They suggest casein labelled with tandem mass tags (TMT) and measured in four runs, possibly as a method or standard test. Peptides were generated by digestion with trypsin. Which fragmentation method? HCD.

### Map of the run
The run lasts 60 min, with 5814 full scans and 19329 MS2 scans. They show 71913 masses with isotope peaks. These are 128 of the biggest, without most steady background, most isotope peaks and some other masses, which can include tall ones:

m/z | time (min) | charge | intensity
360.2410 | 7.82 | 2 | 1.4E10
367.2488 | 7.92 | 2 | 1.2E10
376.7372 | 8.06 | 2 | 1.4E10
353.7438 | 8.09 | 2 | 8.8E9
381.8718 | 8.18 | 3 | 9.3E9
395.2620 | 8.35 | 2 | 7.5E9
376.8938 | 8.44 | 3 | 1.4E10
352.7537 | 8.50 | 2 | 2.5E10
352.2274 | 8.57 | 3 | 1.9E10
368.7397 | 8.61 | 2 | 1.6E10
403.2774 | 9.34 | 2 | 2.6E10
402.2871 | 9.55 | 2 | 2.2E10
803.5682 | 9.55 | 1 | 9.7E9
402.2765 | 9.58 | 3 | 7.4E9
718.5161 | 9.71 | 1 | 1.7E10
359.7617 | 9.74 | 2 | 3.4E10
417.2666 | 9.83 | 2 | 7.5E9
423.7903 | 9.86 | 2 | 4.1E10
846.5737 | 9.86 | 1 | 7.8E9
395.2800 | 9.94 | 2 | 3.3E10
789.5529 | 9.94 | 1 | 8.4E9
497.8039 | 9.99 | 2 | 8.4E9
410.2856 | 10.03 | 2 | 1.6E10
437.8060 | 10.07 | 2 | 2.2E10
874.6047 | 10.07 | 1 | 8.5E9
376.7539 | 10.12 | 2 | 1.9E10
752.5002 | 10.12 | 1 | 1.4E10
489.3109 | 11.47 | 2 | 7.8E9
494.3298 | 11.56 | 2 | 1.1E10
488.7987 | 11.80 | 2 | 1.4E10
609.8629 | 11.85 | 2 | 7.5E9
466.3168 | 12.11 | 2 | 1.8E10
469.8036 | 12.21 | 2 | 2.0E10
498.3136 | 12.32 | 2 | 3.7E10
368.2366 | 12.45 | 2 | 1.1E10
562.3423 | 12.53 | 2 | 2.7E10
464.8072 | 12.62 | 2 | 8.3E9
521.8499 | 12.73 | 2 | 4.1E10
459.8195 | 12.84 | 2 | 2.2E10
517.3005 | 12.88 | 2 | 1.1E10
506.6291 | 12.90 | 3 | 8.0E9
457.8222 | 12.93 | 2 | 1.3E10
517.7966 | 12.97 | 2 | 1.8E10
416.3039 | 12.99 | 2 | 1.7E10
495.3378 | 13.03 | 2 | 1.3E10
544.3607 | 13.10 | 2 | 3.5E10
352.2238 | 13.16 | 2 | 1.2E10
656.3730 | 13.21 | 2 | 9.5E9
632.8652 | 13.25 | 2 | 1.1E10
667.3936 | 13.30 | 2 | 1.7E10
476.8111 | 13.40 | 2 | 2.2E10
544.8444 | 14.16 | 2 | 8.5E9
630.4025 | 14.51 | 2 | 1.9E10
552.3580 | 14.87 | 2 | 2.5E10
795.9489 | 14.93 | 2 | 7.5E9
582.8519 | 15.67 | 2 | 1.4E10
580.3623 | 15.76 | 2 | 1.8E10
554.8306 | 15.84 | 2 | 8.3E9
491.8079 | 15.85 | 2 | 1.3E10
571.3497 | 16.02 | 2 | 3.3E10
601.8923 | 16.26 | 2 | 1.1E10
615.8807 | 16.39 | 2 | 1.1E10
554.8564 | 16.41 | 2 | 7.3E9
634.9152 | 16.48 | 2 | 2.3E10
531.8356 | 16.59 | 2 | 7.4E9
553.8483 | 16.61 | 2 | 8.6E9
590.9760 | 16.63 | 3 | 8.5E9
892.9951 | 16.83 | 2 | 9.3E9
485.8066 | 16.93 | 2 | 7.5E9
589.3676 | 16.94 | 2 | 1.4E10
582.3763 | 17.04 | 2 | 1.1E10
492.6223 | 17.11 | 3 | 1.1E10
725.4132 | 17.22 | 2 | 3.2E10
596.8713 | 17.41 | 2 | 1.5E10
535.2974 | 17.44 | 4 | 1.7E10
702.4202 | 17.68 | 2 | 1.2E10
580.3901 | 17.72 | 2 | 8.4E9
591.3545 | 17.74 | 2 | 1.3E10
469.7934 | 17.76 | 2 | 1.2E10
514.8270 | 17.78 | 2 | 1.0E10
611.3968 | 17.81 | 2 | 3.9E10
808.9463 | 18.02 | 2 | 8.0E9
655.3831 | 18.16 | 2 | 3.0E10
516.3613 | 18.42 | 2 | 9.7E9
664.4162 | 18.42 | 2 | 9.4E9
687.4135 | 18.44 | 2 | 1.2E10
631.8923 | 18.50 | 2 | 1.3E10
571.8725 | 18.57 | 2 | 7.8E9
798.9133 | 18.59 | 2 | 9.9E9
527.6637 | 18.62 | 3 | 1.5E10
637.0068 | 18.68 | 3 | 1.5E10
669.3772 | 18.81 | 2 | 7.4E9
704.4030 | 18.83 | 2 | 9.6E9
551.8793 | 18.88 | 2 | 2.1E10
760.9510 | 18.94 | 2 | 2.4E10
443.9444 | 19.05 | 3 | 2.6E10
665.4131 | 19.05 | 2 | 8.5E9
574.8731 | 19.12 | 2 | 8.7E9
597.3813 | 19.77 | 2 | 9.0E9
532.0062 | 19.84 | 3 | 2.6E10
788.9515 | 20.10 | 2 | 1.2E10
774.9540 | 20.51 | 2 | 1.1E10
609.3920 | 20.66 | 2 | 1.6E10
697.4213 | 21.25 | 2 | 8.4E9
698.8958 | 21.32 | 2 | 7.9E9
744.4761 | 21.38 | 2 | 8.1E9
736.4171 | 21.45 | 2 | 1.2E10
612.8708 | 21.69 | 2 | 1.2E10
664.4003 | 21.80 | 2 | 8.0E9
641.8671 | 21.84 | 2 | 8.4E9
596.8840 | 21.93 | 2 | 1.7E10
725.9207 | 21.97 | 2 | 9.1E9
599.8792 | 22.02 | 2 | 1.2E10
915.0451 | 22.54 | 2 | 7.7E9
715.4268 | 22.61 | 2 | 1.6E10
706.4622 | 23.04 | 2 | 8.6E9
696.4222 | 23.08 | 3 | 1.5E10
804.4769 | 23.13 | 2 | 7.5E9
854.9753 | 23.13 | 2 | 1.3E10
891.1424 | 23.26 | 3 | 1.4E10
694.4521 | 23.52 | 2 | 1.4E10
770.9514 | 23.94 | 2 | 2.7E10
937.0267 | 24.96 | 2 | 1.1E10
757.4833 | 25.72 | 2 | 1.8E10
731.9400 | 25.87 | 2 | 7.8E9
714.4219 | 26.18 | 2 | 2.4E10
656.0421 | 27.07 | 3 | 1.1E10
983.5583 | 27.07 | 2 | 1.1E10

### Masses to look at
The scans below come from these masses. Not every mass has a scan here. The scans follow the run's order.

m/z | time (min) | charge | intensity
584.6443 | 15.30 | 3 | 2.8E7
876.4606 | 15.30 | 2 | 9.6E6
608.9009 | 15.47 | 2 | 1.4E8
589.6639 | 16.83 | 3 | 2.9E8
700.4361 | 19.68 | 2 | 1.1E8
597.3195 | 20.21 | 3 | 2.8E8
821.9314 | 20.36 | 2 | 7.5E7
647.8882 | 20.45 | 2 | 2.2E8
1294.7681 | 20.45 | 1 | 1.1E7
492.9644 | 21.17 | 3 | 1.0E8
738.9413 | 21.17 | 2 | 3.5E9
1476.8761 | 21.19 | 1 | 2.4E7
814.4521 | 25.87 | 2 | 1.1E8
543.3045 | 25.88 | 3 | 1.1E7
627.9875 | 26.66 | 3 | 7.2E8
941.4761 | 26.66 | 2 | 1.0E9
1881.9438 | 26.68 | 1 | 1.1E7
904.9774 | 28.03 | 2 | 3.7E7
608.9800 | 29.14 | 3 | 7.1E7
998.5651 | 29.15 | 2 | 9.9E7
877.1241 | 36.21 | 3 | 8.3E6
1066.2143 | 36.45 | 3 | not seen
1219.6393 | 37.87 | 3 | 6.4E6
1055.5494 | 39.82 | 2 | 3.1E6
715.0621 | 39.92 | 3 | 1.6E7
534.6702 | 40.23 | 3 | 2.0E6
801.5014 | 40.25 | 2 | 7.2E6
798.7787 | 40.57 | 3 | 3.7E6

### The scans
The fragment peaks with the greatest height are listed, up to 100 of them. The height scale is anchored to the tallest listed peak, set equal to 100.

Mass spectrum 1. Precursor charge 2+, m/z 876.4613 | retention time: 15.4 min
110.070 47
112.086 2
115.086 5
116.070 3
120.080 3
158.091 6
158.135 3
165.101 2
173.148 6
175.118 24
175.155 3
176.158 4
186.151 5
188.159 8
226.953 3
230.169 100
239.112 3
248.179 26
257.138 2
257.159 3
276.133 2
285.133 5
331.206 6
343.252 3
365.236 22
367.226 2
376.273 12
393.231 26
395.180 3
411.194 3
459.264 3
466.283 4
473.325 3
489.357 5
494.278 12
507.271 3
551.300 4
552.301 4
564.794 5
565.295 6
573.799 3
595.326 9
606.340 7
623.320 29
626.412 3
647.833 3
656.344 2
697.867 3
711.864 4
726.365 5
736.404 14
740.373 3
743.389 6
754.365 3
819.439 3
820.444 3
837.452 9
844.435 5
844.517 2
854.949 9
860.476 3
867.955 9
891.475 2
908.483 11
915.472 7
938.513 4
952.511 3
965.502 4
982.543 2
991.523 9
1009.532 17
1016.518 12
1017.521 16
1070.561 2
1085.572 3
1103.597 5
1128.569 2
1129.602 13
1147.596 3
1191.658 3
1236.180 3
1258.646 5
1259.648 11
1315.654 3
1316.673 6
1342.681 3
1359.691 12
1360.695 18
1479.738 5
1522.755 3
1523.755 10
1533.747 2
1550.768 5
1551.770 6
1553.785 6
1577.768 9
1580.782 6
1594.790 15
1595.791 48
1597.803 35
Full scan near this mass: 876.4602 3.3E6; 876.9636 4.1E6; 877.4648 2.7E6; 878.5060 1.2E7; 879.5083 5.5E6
Match: [TMT6plex]-YTEITATHFQGVR
Certainty: 99%
Other contenders: none
Ion assignments:
175.118 y(1)
331.206 y(3)
459.264 y(4)
743.389 y(6)
844.435 y(7)
915.472 y(8)
1016.518 y(9)
1129.602 y(10)
1258.646 y(11)
1359.691 y(12)
393.231 b(1)
494.278 b(2)
623.320 b(3)
736.404 b(4)
837.452 b(5)
908.483 b(6)
1009.532 b(7)
573.799 b(8)²⁺
158.091 y(1)-NH3
257.159 y(2)-NH3
726.365 y(6)-NH3
819.439 b(5)-H2O
991.523 b(7)-H2O
564.794 b(8)-H2O²⁺
365.236 a(1)
466.283 a(2)
595.326 a(3)
867.955 p-NH3²⁺
239.112 TH internal
257.138 HF-CO internal
276.133 FQ internal
285.133 HF internal
411.194 TATH internal
110.070 immonium H
112.086 immonium R-NH3
120.080 immonium F
230.169 tag ion
565.295 b(8)-H2O²⁺ M+1
1360.695 y(12) M+1

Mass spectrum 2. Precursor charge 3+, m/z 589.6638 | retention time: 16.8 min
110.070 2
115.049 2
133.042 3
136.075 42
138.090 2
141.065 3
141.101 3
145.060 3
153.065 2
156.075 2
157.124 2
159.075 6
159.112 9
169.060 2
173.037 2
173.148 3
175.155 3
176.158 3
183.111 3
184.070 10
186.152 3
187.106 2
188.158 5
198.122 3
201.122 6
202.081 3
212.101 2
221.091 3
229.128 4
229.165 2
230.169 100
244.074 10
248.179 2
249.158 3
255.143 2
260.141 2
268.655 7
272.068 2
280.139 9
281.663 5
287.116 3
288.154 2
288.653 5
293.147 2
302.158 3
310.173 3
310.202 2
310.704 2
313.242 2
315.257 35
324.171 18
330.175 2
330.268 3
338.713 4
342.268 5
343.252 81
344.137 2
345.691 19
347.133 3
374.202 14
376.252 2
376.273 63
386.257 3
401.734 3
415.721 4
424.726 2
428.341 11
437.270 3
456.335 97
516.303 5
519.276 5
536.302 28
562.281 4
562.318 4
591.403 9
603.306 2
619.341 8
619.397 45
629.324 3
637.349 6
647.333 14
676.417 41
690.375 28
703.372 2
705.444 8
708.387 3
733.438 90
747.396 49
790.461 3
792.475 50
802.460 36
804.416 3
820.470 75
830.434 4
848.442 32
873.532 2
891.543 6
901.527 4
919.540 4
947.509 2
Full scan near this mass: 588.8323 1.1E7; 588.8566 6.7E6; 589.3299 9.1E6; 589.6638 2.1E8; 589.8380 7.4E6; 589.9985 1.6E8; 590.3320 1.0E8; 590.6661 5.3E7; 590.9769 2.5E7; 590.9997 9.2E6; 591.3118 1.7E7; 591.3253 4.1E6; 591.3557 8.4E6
Match: unassigned

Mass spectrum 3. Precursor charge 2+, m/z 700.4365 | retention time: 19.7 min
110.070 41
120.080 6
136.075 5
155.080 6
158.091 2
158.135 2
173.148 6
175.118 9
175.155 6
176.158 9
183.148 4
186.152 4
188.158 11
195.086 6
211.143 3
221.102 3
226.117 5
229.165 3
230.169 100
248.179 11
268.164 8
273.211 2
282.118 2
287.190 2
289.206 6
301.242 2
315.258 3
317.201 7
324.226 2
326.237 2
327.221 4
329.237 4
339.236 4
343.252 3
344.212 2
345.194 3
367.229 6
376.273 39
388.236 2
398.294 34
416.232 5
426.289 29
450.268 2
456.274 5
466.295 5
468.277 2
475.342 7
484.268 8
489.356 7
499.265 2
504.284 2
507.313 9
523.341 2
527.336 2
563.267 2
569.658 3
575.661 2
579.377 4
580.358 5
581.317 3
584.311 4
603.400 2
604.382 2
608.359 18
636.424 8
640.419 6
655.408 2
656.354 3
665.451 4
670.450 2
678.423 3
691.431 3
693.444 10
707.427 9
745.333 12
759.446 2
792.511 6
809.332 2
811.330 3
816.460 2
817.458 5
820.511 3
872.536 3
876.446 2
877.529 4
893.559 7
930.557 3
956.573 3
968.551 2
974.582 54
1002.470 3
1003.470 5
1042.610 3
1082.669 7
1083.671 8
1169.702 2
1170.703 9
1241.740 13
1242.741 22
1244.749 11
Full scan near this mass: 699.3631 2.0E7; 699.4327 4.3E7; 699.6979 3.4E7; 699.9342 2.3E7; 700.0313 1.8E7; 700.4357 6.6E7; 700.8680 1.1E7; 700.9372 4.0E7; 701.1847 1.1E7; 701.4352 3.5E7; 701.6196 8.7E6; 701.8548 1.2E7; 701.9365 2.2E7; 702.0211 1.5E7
Match: [TMT6plex]-PVPGLVTMK[TMT6plex]
Certainty: 99%
Other contenders: none
Ion assignments:
376.273 y(1)
507.313 y(2)
608.359 y(3)
707.427 y(4)
820.511 y(5)
877.529 y(6)
974.582 y(7)
327.221 b(1)
426.289 b(2)
523.341 b(3)
580.358 b(4)
693.444 b(5)
792.511 b(6)
893.559 b(7)
956.573 y(7)-H2O
398.294 a(2)
665.451 a(5)
691.431 p-H2O²⁺
268.164 PGL internal
367.229 VPGL internal
468.277 PGLVT internal
230.169 tag ion

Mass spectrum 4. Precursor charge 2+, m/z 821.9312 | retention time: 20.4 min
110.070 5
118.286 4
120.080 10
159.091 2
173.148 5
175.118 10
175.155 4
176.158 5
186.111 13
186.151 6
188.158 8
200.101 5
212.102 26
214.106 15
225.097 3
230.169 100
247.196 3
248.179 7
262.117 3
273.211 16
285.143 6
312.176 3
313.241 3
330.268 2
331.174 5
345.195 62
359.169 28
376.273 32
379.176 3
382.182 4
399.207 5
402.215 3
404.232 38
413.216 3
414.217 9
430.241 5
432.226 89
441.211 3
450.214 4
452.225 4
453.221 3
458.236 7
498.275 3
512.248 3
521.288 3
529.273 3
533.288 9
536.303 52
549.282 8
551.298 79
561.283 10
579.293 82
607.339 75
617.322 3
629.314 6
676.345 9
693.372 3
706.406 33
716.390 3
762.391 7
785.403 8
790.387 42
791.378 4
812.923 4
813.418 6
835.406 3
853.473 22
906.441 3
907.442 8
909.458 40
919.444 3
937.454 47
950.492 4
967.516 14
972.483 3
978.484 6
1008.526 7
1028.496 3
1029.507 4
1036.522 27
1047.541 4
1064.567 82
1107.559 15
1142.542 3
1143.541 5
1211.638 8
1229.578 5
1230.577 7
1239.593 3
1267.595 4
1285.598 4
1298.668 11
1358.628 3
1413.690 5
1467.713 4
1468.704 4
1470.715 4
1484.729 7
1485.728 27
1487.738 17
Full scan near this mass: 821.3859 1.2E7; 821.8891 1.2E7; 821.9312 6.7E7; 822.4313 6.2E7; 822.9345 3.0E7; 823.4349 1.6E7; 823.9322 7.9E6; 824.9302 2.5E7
Match: [TMT6plex]-DSFPNFVAC[Carbamidomethyl]K[TMT6plex]
Certainty: 99%
Other contenders: none
Ion assignments:
376.273 y(1)
536.303 y(2)
607.339 y(3)
706.406 y(4)
853.473 y(5)
967.516 y(6)
1064.567 y(7)
1211.638 y(8)
1298.668 y(9)
345.195 b(1)
432.226 b(2)
579.293 b(3)
676.345 b(4)
790.387 b(5)
937.454 b(6)
1036.522 b(7)
1107.559 b(8)
1267.595 b(9)
950.492 y(6)-NH3
1047.541 y(7)-NH3
414.217 b(2)-H2O
561.283 b(3)-H2O
919.444 b(6)-H2O
404.232 a(2)
551.298 a(3)
762.391 a(5)
909.458 a(6)
1008.526 a(7)
1239.593 a(9)
812.923 p-H2O²⁺
813.418 p-NH3²⁺
212.102 PN internal
262.117 NF internal
359.169 FPN internal
458.236 PNFV internal
529.273 PNFVA internal
120.080 immonium F
230.169 tag ion

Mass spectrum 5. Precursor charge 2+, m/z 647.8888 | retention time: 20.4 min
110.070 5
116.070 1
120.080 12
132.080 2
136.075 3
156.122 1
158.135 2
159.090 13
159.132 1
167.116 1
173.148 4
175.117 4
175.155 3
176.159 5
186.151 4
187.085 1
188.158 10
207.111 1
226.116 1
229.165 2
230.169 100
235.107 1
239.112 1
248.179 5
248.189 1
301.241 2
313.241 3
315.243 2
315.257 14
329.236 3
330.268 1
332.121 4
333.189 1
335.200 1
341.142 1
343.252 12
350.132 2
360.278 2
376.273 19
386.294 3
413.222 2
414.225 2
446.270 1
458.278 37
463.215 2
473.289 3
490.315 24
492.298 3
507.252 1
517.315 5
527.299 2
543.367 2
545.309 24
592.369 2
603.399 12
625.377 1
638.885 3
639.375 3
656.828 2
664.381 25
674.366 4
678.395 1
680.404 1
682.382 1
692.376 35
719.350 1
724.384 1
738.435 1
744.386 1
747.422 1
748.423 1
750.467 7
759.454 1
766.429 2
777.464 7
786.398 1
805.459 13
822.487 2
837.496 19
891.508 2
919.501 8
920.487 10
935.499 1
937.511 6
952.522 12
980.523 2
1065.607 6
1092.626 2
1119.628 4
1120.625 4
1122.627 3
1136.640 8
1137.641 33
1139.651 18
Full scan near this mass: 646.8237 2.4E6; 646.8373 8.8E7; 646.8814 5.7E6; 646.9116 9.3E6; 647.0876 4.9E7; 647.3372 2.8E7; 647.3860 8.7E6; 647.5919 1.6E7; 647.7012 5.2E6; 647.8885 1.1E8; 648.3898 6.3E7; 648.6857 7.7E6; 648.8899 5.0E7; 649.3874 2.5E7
Match: [TMT6plex]-LDSFINK[TMT6plex]
Certainty: 99%
Other contenders: none
Ion assignments:
376.273 y(1)
490.315 y(2)
603.399 y(3)
750.467 y(4)
837.496 y(5)
952.522 y(6)
343.252 b(1)
458.278 b(2)
545.309 b(3)
692.376 b(4)
805.459 b(5)
919.501 b(6)
473.289 y(2)-NH3
935.499 y(6)-NH3
527.299 b(3)-H2O
674.366 b(4)-H2O
315.257 a(1)
517.315 a(3)
664.381 a(4)
777.464 a(5)
891.508 a(6)
638.885 p-H2O²⁺
639.375 p-NH3²⁺
207.111 SF-CO internal
235.107 SF internal
332.121 DSF-H2O internal
350.132 DSF internal
463.215 DSFI internal
120.080 immonium F
230.169 tag ion

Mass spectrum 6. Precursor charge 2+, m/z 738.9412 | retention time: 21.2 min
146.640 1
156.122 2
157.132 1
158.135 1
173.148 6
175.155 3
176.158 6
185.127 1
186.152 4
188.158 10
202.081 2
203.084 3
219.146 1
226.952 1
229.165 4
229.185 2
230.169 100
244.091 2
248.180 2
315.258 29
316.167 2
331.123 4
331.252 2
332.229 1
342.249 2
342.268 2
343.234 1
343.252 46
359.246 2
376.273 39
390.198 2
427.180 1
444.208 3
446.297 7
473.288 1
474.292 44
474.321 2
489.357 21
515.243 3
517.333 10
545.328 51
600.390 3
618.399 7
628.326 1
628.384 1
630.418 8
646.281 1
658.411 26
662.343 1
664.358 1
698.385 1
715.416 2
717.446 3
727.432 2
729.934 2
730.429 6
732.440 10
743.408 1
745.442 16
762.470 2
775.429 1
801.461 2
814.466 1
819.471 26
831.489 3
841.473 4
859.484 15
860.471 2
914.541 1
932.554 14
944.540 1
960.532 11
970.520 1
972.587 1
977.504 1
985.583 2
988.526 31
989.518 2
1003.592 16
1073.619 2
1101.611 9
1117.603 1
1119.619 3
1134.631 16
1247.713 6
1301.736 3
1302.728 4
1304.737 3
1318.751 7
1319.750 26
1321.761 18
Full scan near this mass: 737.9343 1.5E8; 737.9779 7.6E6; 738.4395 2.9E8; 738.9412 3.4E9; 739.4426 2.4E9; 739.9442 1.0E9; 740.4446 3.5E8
Match: [TMT6plex]-LMALSNEIK[TMT6plex]
Certainty: 99%
Other contenders: none
Ion assignments:
376.273 y(1)
489.357 y(2)
618.399 y(3)
732.440 y(4)
819.471 y(5)
932.554 y(6)
1003.592 y(7)
1134.631 y(8)
343.252 b(1)
474.292 b(2)
545.328 b(3)
658.411 b(4)
745.442 b(5)
859.484 b(6)
988.526 b(7)
1101.611 b(8)
359.246 y(1)-NH3
600.390 y(3)-H2O
715.416 y(4)-NH3
801.461 y(5)-H2O
914.541 y(6)-H2O
985.583 y(7)-H2O
1117.603 y(8)-NH3
727.432 b(5)-H2O
841.473 b(6)-H2O
970.520 b(7)-H2O
315.258 a(1)
446.297 a(2)
517.333 a(3)
630.418 a(4)
717.446 a(5)
831.489 a(6)
960.532 a(7)
1073.619 a(8)
729.934 p-H2O²⁺
730.429 p-NH3²⁺
157.132 AL-CO internal
185.127 AL internal
202.081 SN internal
203.084 MA internal
244.091 NE internal
316.167 MAL internal
331.123 SNE internal
444.208 LSNE internal
230.169 tag ion

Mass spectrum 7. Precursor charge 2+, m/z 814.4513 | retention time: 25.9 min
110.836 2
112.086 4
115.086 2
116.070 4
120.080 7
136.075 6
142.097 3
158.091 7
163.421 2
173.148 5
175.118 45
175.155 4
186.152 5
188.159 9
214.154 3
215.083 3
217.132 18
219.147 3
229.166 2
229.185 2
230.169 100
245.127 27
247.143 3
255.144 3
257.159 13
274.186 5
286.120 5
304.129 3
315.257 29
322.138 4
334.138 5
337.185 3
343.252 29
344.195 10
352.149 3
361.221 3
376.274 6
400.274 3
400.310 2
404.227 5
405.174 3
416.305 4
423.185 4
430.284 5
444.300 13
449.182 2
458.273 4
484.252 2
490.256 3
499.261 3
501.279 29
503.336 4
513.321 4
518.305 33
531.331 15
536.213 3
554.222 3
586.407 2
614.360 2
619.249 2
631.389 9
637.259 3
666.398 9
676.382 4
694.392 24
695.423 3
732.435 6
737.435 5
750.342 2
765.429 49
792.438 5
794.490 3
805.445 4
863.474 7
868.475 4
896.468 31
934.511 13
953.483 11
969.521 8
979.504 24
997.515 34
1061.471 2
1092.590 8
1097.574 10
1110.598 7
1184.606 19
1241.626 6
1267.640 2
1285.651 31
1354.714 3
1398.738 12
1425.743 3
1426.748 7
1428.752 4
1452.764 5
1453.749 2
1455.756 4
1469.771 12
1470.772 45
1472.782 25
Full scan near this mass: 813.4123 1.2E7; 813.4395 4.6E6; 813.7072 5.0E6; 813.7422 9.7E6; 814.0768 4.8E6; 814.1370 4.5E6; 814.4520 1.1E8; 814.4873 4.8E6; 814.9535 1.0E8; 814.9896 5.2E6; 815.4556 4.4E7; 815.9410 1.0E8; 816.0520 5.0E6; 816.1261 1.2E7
Match: [TMT6plex]-LTSYAMTIPFVR
Certainty: 99%
Other contenders: none
Ion assignments:
175.118 y(1)
274.186 y(2)
518.305 y(4)
631.389 y(5)
732.435 y(6)
863.474 y(7)
934.511 y(8)
1097.574 y(9)
1184.606 y(10)
1285.651 y(11)
343.252 b(1)
444.300 b(2)
531.331 b(3)
694.392 b(4)
765.429 b(5)
896.468 b(6)
997.515 b(7)
1110.598 b(8)
1354.714 b(10)
158.091 y(1)-NH3
257.159 y(2)-NH3
404.227 y(3)-NH3
501.279 y(4)-NH3
614.360 y(5)-NH3
1267.640 y(11)-H2O
513.321 b(3)-H2O
676.382 b(4)-H2O
979.504 b(7)-H2O
1092.590 b(8)-H2O
315.257 a(1)
416.305 a(2)
503.336 a(3)
666.398 a(4)
737.435 a(5)
868.475 a(6)
969.521 a(7)
805.445 p-H2O²⁺
217.132 PF-CO internal
219.147 FV-CO internal
245.127 PF internal
247.143 FV internal
286.120 AMT-H2O internal
304.129 AMT internal
322.138 SYA internal
334.138 TSY-H2O internal
344.195 PFV internal
352.149 TSY internal
423.185 TSYA internal
112.086 immonium R-NH3
120.080 immonium F
136.075 immonium Y
230.169 tag ion

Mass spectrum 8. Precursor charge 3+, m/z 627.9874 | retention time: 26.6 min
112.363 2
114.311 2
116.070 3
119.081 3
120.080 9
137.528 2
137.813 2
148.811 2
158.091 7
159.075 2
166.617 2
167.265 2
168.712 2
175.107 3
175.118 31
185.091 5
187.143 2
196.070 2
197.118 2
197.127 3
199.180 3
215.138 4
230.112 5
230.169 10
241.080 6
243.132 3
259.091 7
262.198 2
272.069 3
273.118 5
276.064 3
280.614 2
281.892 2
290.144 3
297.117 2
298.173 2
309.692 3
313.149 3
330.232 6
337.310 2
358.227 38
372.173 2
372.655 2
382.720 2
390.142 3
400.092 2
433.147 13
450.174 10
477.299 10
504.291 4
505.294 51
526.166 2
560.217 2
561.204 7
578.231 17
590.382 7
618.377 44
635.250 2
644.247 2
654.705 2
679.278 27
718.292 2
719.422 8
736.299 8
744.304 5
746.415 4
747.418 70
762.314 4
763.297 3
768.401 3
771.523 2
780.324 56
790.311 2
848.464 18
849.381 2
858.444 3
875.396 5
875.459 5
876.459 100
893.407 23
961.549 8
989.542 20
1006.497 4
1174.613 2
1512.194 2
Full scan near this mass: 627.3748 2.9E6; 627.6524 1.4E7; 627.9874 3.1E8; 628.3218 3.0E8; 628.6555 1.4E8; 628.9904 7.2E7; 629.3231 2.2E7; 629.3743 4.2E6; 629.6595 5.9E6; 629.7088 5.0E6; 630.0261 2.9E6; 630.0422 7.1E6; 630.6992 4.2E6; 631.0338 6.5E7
Match: [TMT6plex]-QFLEELLTTQC[Carbamidomethyl]DR
Certainty: 99%
Other contenders: none
Ion assignments:
175.118 y(1)
290.144 y(2)
450.174 y(3)
578.231 y(4)
679.278 y(5)
780.324 y(6)
893.407 y(7)
1006.497 y(8)
358.227 b(1)
505.294 b(2)
618.377 b(3)
747.418 b(4)
876.459 b(5)
989.542 b(6)
158.091 y(1)-NH3
273.118 y(2)-NH3
433.147 y(3)-NH3
560.217 y(4)-H2O
561.204 y(4)-NH3
280.614 y(4)-H2O²⁺
762.314 y(6)-H2O
763.297 y(6)-NH3
875.396 y(7)-H2O
858.444 b(5)-H2O
330.232 a(1)
477.299 a(2)
590.382 a(3)
719.422 a(4)
848.464 a(5)
961.549 a(6)
187.143 LT-CO internal
197.127 LT-H2O internal
215.138 LT internal
230.112 TQ internal
241.080 EE-H2O internal
243.132 LE internal
259.091 EE internal
276.064 C[Carbamidomethyl]D internal
372.173 LEE internal
390.142 TQC[Carbamidomethyl] internal
120.080 immonium F
230.169 tag ion

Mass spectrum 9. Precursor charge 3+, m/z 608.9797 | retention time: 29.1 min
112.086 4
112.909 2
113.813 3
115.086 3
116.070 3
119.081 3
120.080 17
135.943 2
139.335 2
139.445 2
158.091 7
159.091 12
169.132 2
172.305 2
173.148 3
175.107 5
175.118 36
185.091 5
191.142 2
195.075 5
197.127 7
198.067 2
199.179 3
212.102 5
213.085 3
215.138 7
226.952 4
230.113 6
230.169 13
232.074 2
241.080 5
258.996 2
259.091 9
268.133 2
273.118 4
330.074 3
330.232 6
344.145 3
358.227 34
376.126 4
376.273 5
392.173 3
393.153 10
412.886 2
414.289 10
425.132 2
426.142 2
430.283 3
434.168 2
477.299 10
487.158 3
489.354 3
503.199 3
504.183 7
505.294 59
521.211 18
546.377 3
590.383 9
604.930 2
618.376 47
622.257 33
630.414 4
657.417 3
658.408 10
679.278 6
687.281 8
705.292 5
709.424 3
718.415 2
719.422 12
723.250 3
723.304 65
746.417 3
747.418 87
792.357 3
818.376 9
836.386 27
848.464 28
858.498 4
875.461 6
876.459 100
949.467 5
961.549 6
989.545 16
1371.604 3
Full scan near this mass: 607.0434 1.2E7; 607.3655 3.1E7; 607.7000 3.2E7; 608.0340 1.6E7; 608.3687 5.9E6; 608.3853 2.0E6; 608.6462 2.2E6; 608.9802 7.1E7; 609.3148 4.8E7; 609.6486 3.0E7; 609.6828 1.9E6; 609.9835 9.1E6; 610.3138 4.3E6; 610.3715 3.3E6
Compared with scan 8, this peptide measures about 57.02 Da lighter. Shared peaks include that scan's b(1), b(2), b(3), b(4), b(5), b(6) and y(1). Moved by the same mass: scan 8's y(3) to 393.153, y(4) to 521.211, y(5) to 622.257, y(6) to 723.304, y(7) to 836.386.
Match: [TMT6plex]-QFLEELLTTQCDR
Certainty: 99%
Other contenders: none
Ion assignments:
175.118 y(1)
393.153 y(3)
521.211 y(4)
622.257 y(5)
723.304 y(6)
836.386 y(7)
949.467 y(8)
358.227 b(1)
505.294 b(2)
618.376 b(3)
747.418 b(4)
876.459 b(5)
989.545 b(6)
158.091 y(1)-NH3
273.118 y(2)-NH3
376.126 y(3)-NH3
503.199 y(4)-H2O
504.183 y(4)-NH3
705.292 y(6)-H2O
818.376 y(7)-H2O
330.232 a(1)
477.299 a(2)
590.383 a(3)
719.422 a(4)
848.464 a(5)
961.549 a(6)
197.127 LT-H2O internal
212.102 TQ-H2O internal
215.138 LT internal
230.113 TQ internal
232.074 QC internal
241.080 EE-H2O internal
259.091 EE internal
434.168 TTQC internal
112.086 immonium R-NH3
120.080 immonium F
230.169 tag ion

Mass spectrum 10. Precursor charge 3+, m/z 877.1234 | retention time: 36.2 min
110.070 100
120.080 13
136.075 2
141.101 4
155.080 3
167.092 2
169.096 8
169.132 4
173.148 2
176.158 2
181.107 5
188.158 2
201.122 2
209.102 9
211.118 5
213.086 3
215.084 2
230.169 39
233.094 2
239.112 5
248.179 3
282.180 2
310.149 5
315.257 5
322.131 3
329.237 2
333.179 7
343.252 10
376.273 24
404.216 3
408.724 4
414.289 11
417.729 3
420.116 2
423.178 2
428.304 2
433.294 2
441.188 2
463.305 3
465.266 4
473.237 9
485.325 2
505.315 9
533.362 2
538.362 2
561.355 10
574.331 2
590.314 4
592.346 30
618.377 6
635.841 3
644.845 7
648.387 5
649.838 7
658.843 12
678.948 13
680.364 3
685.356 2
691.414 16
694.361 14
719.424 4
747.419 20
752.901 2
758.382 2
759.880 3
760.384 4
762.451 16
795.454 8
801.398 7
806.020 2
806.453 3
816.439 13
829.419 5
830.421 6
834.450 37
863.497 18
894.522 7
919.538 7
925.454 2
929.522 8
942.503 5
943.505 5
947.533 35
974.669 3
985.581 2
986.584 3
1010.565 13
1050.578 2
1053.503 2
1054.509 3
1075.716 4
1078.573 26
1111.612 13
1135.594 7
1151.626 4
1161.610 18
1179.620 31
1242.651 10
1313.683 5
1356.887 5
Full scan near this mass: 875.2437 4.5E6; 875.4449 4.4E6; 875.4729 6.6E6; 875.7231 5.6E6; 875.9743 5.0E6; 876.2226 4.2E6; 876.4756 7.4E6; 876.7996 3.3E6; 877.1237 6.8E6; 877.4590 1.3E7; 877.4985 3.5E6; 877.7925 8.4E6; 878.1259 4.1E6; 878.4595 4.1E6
Match: [TMT6plex]-LAFGESLMTHAMTFTAVSEK[TMT6plex]
Certainty: 99%
Other contenders: none
Ion assignments:
376.273 y(1)
505.315 y(2)
592.346 y(3)
691.414 y(4)
762.451 y(5)
863.497 y(6)
1010.565 y(7)
1111.612 y(8)
1242.651 y(9)
1313.683 y(10)
343.252 b(1)
414.289 b(2)
561.355 b(3)
618.377 b(4)
747.419 b(5)
834.450 b(6)
947.533 b(7)
1078.573 b(8)
1179.620 b(9)
658.843 b(10)²⁺
694.361 b(11)²⁺
759.880 b(12)²⁺
574.331 y(3)-H2O
816.439 b(6)-H2O
929.522 b(7)-H2O
1161.610 b(9)-H2O
649.838 b(10)-H2O²⁺
685.356 b(11)-H2O²⁺
801.398 b(13)-H2O²⁺
925.454 b(15)-H2O²⁺
315.257 a(1)
533.362 a(3)
719.424 a(5)
806.453 a(6)
919.538 a(7)
1050.578 a(8)
1151.626 a(9)
181.107 HA-CO internal
201.122 SL internal
209.102 HA internal
211.118 TH-CO internal
215.084 MT-H2O internal
233.094 MT internal
239.112 TH internal
310.149 THA internal
441.188 MTHA internal
110.070 immonium H
120.080 immonium F
230.169 tag ion
760.384 b(12)²⁺ M+1

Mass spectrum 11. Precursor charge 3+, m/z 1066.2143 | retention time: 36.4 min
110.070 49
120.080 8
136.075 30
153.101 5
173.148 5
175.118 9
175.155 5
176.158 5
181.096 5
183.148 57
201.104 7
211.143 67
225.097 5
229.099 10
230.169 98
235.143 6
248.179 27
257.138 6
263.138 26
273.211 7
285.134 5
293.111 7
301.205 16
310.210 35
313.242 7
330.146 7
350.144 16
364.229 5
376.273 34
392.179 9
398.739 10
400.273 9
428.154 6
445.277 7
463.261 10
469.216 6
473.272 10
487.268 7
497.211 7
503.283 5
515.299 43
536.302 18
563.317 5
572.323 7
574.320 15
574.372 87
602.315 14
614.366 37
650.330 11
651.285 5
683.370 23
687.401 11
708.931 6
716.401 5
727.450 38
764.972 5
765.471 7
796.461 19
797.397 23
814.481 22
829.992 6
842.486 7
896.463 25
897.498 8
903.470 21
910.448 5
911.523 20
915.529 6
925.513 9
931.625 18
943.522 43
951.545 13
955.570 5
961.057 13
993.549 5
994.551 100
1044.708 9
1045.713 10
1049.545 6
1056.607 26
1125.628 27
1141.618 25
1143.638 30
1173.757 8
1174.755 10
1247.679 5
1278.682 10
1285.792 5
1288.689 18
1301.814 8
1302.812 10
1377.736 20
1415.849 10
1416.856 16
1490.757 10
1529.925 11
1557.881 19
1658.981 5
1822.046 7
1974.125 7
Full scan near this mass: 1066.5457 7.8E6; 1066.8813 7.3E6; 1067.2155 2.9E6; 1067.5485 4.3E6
Match: [TMT6plex]-AVDVLSELSYAPMTPDHFPTLFC[Carbamidomethyl]K[TMT6plex]
Certainty: 99%
Other contenders: none
Ion assignments:
376.273 y(1)
536.302 y(2)
683.370 y(3)
796.461 y(4)
897.498 y(5)
994.551 y(6)
1141.618 y(7)
1278.682 y(8)
1490.757 y(10)
910.448 y(13)²⁺
301.205 b(1)
400.273 b(2)
515.299 b(3)
614.366 b(4)
727.450 b(5)
814.481 b(6)
943.522 b(7)
1056.607 b(8)
1143.638 b(9)
1377.736 b(11)
925.513 b(7)-H2O
1125.628 b(9)-H2O
1288.689 b(10)-H2O
273.211 a(1)
915.529 a(7)
201.104 PM-CO internal
229.099 PM internal
257.138 HF-CO internal
285.134 HF internal
330.146 PMT internal
350.144 PDH internal
497.211 PDHF internal
110.070 immonium H
120.080 immonium F
136.075 immonium Y
230.169 tag ion

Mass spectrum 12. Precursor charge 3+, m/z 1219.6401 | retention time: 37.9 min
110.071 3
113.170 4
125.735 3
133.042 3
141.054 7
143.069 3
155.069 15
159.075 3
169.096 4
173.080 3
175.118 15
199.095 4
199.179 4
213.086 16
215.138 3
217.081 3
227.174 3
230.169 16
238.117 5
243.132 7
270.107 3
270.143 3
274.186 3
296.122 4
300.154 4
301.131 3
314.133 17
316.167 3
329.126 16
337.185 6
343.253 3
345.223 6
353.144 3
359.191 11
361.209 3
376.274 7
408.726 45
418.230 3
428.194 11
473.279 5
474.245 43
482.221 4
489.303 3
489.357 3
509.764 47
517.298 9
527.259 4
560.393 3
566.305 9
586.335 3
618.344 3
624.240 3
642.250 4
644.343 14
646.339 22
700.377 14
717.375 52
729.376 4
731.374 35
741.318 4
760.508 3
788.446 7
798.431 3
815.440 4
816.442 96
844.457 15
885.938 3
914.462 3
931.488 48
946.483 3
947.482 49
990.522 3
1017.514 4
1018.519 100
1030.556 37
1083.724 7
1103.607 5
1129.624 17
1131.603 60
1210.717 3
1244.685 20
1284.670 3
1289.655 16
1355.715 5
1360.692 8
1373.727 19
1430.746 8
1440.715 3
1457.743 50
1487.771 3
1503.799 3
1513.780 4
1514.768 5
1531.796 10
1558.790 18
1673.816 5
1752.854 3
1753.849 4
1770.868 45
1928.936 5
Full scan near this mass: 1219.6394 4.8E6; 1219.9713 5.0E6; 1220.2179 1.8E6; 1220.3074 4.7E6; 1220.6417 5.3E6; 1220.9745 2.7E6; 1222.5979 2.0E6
Match: no peptide assigned

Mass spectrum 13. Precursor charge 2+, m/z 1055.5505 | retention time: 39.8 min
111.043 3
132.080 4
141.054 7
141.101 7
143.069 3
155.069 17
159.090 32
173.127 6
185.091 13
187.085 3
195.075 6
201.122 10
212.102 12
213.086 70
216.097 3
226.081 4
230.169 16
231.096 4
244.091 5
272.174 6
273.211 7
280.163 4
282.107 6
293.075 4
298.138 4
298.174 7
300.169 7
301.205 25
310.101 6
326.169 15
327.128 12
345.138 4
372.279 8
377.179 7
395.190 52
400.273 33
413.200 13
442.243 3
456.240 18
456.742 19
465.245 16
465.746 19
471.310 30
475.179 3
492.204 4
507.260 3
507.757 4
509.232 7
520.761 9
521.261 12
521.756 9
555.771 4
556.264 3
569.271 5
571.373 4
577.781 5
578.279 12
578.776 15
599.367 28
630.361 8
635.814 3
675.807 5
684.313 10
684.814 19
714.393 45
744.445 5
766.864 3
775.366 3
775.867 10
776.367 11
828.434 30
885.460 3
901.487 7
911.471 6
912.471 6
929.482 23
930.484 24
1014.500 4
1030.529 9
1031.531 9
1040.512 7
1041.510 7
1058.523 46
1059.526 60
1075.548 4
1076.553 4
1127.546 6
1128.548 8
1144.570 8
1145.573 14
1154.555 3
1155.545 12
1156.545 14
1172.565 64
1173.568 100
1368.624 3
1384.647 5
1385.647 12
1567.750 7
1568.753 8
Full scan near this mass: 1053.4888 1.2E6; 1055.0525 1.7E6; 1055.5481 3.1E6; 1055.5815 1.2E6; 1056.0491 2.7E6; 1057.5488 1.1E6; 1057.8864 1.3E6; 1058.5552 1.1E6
Match: none found

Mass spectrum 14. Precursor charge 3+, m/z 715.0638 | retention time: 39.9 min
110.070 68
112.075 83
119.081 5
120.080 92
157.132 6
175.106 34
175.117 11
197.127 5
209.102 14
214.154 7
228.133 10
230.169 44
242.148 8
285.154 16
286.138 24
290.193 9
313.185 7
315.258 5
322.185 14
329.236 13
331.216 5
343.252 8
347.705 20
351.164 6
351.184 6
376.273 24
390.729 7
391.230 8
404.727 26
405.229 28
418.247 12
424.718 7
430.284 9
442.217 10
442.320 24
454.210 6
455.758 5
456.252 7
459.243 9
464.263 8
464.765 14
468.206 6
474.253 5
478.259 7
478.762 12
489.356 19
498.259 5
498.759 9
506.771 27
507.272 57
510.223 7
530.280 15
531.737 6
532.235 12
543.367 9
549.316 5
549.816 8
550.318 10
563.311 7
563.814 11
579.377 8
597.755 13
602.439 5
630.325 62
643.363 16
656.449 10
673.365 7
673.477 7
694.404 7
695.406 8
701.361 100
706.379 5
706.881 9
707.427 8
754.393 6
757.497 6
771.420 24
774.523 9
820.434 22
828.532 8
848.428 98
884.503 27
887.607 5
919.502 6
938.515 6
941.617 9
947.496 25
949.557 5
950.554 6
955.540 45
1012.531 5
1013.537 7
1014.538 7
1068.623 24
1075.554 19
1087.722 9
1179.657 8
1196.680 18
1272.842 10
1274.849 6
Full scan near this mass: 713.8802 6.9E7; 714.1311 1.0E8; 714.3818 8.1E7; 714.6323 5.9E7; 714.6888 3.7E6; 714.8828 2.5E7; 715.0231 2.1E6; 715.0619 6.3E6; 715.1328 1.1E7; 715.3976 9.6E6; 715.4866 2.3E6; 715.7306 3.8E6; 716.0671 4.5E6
Match: [TMT6plex]-TSPDAFVQIALQLAHFR
Certainty: 99%
Other contenders: none
Ion assignments:
175.117 y(1)
322.185 y(2)
459.243 y(3)
530.280 y(4)
643.363 y(5)
771.420 y(6)
884.503 y(7)
955.540 y(8)
1068.623 y(9)
1196.680 y(10)
331.216 b(1)
418.247 b(2)
630.325 b(4)
701.361 b(5)
848.428 b(6)
947.496 b(7)
1075.554 b(8)
442.217 y(3)-NH3
754.393 y(6)-NH3
938.515 y(8)-NH3
1179.657 y(10)-NH3
673.365 a(5)
820.434 a(6)
919.502 a(7)
209.102 AH internal
214.154 QI-CO internal
228.133 VQ internal
242.148 QI internal
313.185 QIA internal
110.070 immonium H
120.080 immonium F
230.169 tag ion
Likely also present: [TMT6plex]-LSLLTAILK[TMT6plex] (2+, m/z 715.49): y(1) 376.273, b(2) 430.284, y(2) 489.356, b(3) 543.367, y(3) 602.439, b(4) 656.449, y(4) 673.477, b(5) 757.497, y(5) 774.523, b(6) 828.532, y(6) 887.607, b(7) 941.617, y(8) 1087.722

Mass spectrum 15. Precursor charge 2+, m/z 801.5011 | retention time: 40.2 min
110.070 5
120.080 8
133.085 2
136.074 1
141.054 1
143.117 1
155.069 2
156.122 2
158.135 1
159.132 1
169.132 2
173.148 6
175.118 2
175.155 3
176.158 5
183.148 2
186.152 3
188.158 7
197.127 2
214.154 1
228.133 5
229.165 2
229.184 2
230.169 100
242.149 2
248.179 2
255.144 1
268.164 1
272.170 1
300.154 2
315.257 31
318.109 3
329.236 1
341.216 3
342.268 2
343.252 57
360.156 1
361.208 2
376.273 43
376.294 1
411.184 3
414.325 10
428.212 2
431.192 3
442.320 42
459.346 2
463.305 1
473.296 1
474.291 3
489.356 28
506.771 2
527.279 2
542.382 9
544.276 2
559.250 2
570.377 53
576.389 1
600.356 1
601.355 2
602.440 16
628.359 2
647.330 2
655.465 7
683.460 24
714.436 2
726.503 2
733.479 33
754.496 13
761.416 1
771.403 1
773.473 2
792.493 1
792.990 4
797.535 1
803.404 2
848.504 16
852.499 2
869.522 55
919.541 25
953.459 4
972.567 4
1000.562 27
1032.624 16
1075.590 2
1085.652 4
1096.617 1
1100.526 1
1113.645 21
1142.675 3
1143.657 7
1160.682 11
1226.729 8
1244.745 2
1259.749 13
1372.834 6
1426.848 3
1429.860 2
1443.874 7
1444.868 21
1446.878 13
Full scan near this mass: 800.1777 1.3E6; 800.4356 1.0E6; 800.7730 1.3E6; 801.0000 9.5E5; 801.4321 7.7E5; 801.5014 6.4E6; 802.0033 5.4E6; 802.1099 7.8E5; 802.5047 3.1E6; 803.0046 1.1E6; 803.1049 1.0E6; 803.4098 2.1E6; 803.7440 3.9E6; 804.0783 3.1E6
Match: [TMT6plex]-LVQLADMLLK[TMT6plex]
Certainty: 99%
Other contenders: none
Ion assignments:
376.273 y(1)
489.356 y(2)
602.440 y(3)
733.479 y(4)
848.504 y(5)
919.541 y(6)
1032.624 y(7)
1160.682 y(8)
1259.749 y(9)
343.252 b(1)
442.320 b(2)
570.377 b(3)
683.460 b(4)
754.496 b(5)
869.522 b(6)
1000.562 b(7)
1113.645 b(8)
1226.729 b(9)
1142.675 y(8)-H2O
1143.657 y(8)-NH3
852.499 b(6)-NH3
1096.617 b(8)-NH3
315.257 a(1)
414.325 a(2)
542.382 a(3)
655.465 a(4)
726.503 a(5)
972.567 a(7)
1085.652 a(8)
792.493 p-H2O²⁺
792.990 p-NH3²⁺
214.154 QL-CO internal
228.133 VQ internal
242.149 QL internal
300.154 LAD internal
318.109 ADM internal
341.216 VQL internal
360.156 DML internal
428.212 QLAD internal
431.192 LADM internal
230.169 tag ion

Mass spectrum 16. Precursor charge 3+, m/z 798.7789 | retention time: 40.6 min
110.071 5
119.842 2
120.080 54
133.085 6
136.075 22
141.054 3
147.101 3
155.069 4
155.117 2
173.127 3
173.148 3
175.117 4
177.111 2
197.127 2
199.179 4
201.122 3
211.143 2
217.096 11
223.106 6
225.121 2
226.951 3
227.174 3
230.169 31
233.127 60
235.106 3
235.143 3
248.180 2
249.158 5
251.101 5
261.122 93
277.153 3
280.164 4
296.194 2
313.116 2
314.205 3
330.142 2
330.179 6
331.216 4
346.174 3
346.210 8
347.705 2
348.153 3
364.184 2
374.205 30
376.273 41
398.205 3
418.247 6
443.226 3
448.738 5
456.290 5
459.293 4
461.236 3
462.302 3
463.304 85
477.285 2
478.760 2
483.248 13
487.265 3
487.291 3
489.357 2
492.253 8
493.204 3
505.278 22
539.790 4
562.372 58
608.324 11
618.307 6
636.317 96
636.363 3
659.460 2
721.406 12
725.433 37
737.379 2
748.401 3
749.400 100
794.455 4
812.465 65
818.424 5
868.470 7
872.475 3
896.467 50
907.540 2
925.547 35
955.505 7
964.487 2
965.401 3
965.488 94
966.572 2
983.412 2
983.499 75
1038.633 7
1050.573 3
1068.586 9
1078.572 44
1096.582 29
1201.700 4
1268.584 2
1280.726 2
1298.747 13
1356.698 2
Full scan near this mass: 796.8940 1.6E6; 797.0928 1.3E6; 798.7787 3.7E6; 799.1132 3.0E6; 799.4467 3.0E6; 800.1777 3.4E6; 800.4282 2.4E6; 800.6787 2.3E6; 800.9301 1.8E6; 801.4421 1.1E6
Match: [TMT6plex]-TSSMIFSIPYIISYVSK[TMT6plex]
Certainty: 99%
Other contenders: none
Ion assignments:
376.273 y(1)
463.304 y(2)
562.372 y(3)
725.433 y(4)
812.465 y(5)
925.547 y(6)
1038.633 y(7)
1201.700 y(8)
1298.747 y(9)
331.216 b(1)
418.247 b(2)
505.278 b(3)
636.317 b(4)
749.400 b(5)
896.467 b(6)
983.499 b(7)
1096.582 b(8)
1356.698 b(10)
794.455 y(5)-H2O
907.540 y(6)-H2O
1280.726 y(9)-H2O
487.265 b(3)-H2O
618.307 b(4)-H2O
965.488 b(7)-H2O
1078.572 b(8)-H2O
477.285 a(3)
608.324 a(4)
721.406 a(5)
868.470 a(6)
955.505 a(7)
1068.586 a(8)
173.127 SI-CO internal
199.179 II-CO internal
201.122 SI internal
211.143 IP internal
217.096 FS-H2O internal
223.106 SY-CO internal
227.174 II internal
233.127 PY-CO internal
235.106 FS internal
249.158 YI-CO internal
251.101 SY internal
261.122 PY internal
277.153 YI internal
296.194 IIS-H2O internal
314.205 IIS internal
346.174 ISY-H2O internal
364.184 ISY internal
374.205 IPY internal
461.236 SIPY internal
487.291 IPYI internal
737.379 PYIISY internal
120.080 immonium F
136.075 immonium Y
230.169 tag ion

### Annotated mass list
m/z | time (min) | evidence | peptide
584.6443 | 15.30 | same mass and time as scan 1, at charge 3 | [TMT6plex]-YTEITATHFQGVR
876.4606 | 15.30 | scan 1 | [TMT6plex]-YTEITATHFQGVR
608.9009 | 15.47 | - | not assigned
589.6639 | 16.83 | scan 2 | not assigned
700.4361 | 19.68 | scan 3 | [TMT6plex]-PVPGLVTMK[TMT6plex]
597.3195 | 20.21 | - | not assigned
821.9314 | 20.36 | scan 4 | [TMT6plex]-DSFPNFVAC[Carbamidomethyl]K[TMT6plex]
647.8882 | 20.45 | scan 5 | [TMT6plex]-LDSFINK[TMT6plex]
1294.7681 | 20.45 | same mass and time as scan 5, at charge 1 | [TMT6plex]-LDSFINK[TMT6plex]
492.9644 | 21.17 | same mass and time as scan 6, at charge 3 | [TMT6plex]-LMALSNEIK[TMT6plex]
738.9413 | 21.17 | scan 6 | [TMT6plex]-LMALSNEIK[TMT6plex]
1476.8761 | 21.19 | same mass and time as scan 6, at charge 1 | [TMT6plex]-LMALSNEIK[TMT6plex]
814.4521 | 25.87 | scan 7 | [TMT6plex]-LTSYAMTIPFVR
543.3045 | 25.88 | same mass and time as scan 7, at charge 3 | [TMT6plex]-LTSYAMTIPFVR
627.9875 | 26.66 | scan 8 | [TMT6plex]-QFLEELLTTQC[Carbamidomethyl]DR
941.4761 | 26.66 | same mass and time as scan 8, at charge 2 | [TMT6plex]-QFLEELLTTQC[Carbamidomethyl]DR
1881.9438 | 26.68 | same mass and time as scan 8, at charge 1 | [TMT6plex]-QFLEELLTTQC[Carbamidomethyl]DR
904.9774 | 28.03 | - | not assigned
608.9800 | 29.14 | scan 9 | [TMT6plex]-QFLEELLTTQCDR
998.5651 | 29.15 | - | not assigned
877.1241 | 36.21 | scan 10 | [TMT6plex]-LAFGESLMTHAMTFTAVSEK[TMT6plex]
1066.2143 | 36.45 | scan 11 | [TMT6plex]-AVDVLSELSYAPMTPDHFPTLFC[Carbamidomethyl]K[TMT6plex]
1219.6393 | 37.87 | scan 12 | not assigned
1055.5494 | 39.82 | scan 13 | not assigned
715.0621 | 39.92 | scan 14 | [TMT6plex]-TSPDAFVQIALQLAHFR
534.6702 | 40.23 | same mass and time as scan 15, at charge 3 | [TMT6plex]-LVQLADMLLK[TMT6plex]
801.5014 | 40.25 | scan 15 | [TMT6plex]-LVQLADMLLK[TMT6plex]
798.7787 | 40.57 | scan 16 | [TMT6plex]-TSSMIFSIPYIISYVSK[TMT6plex]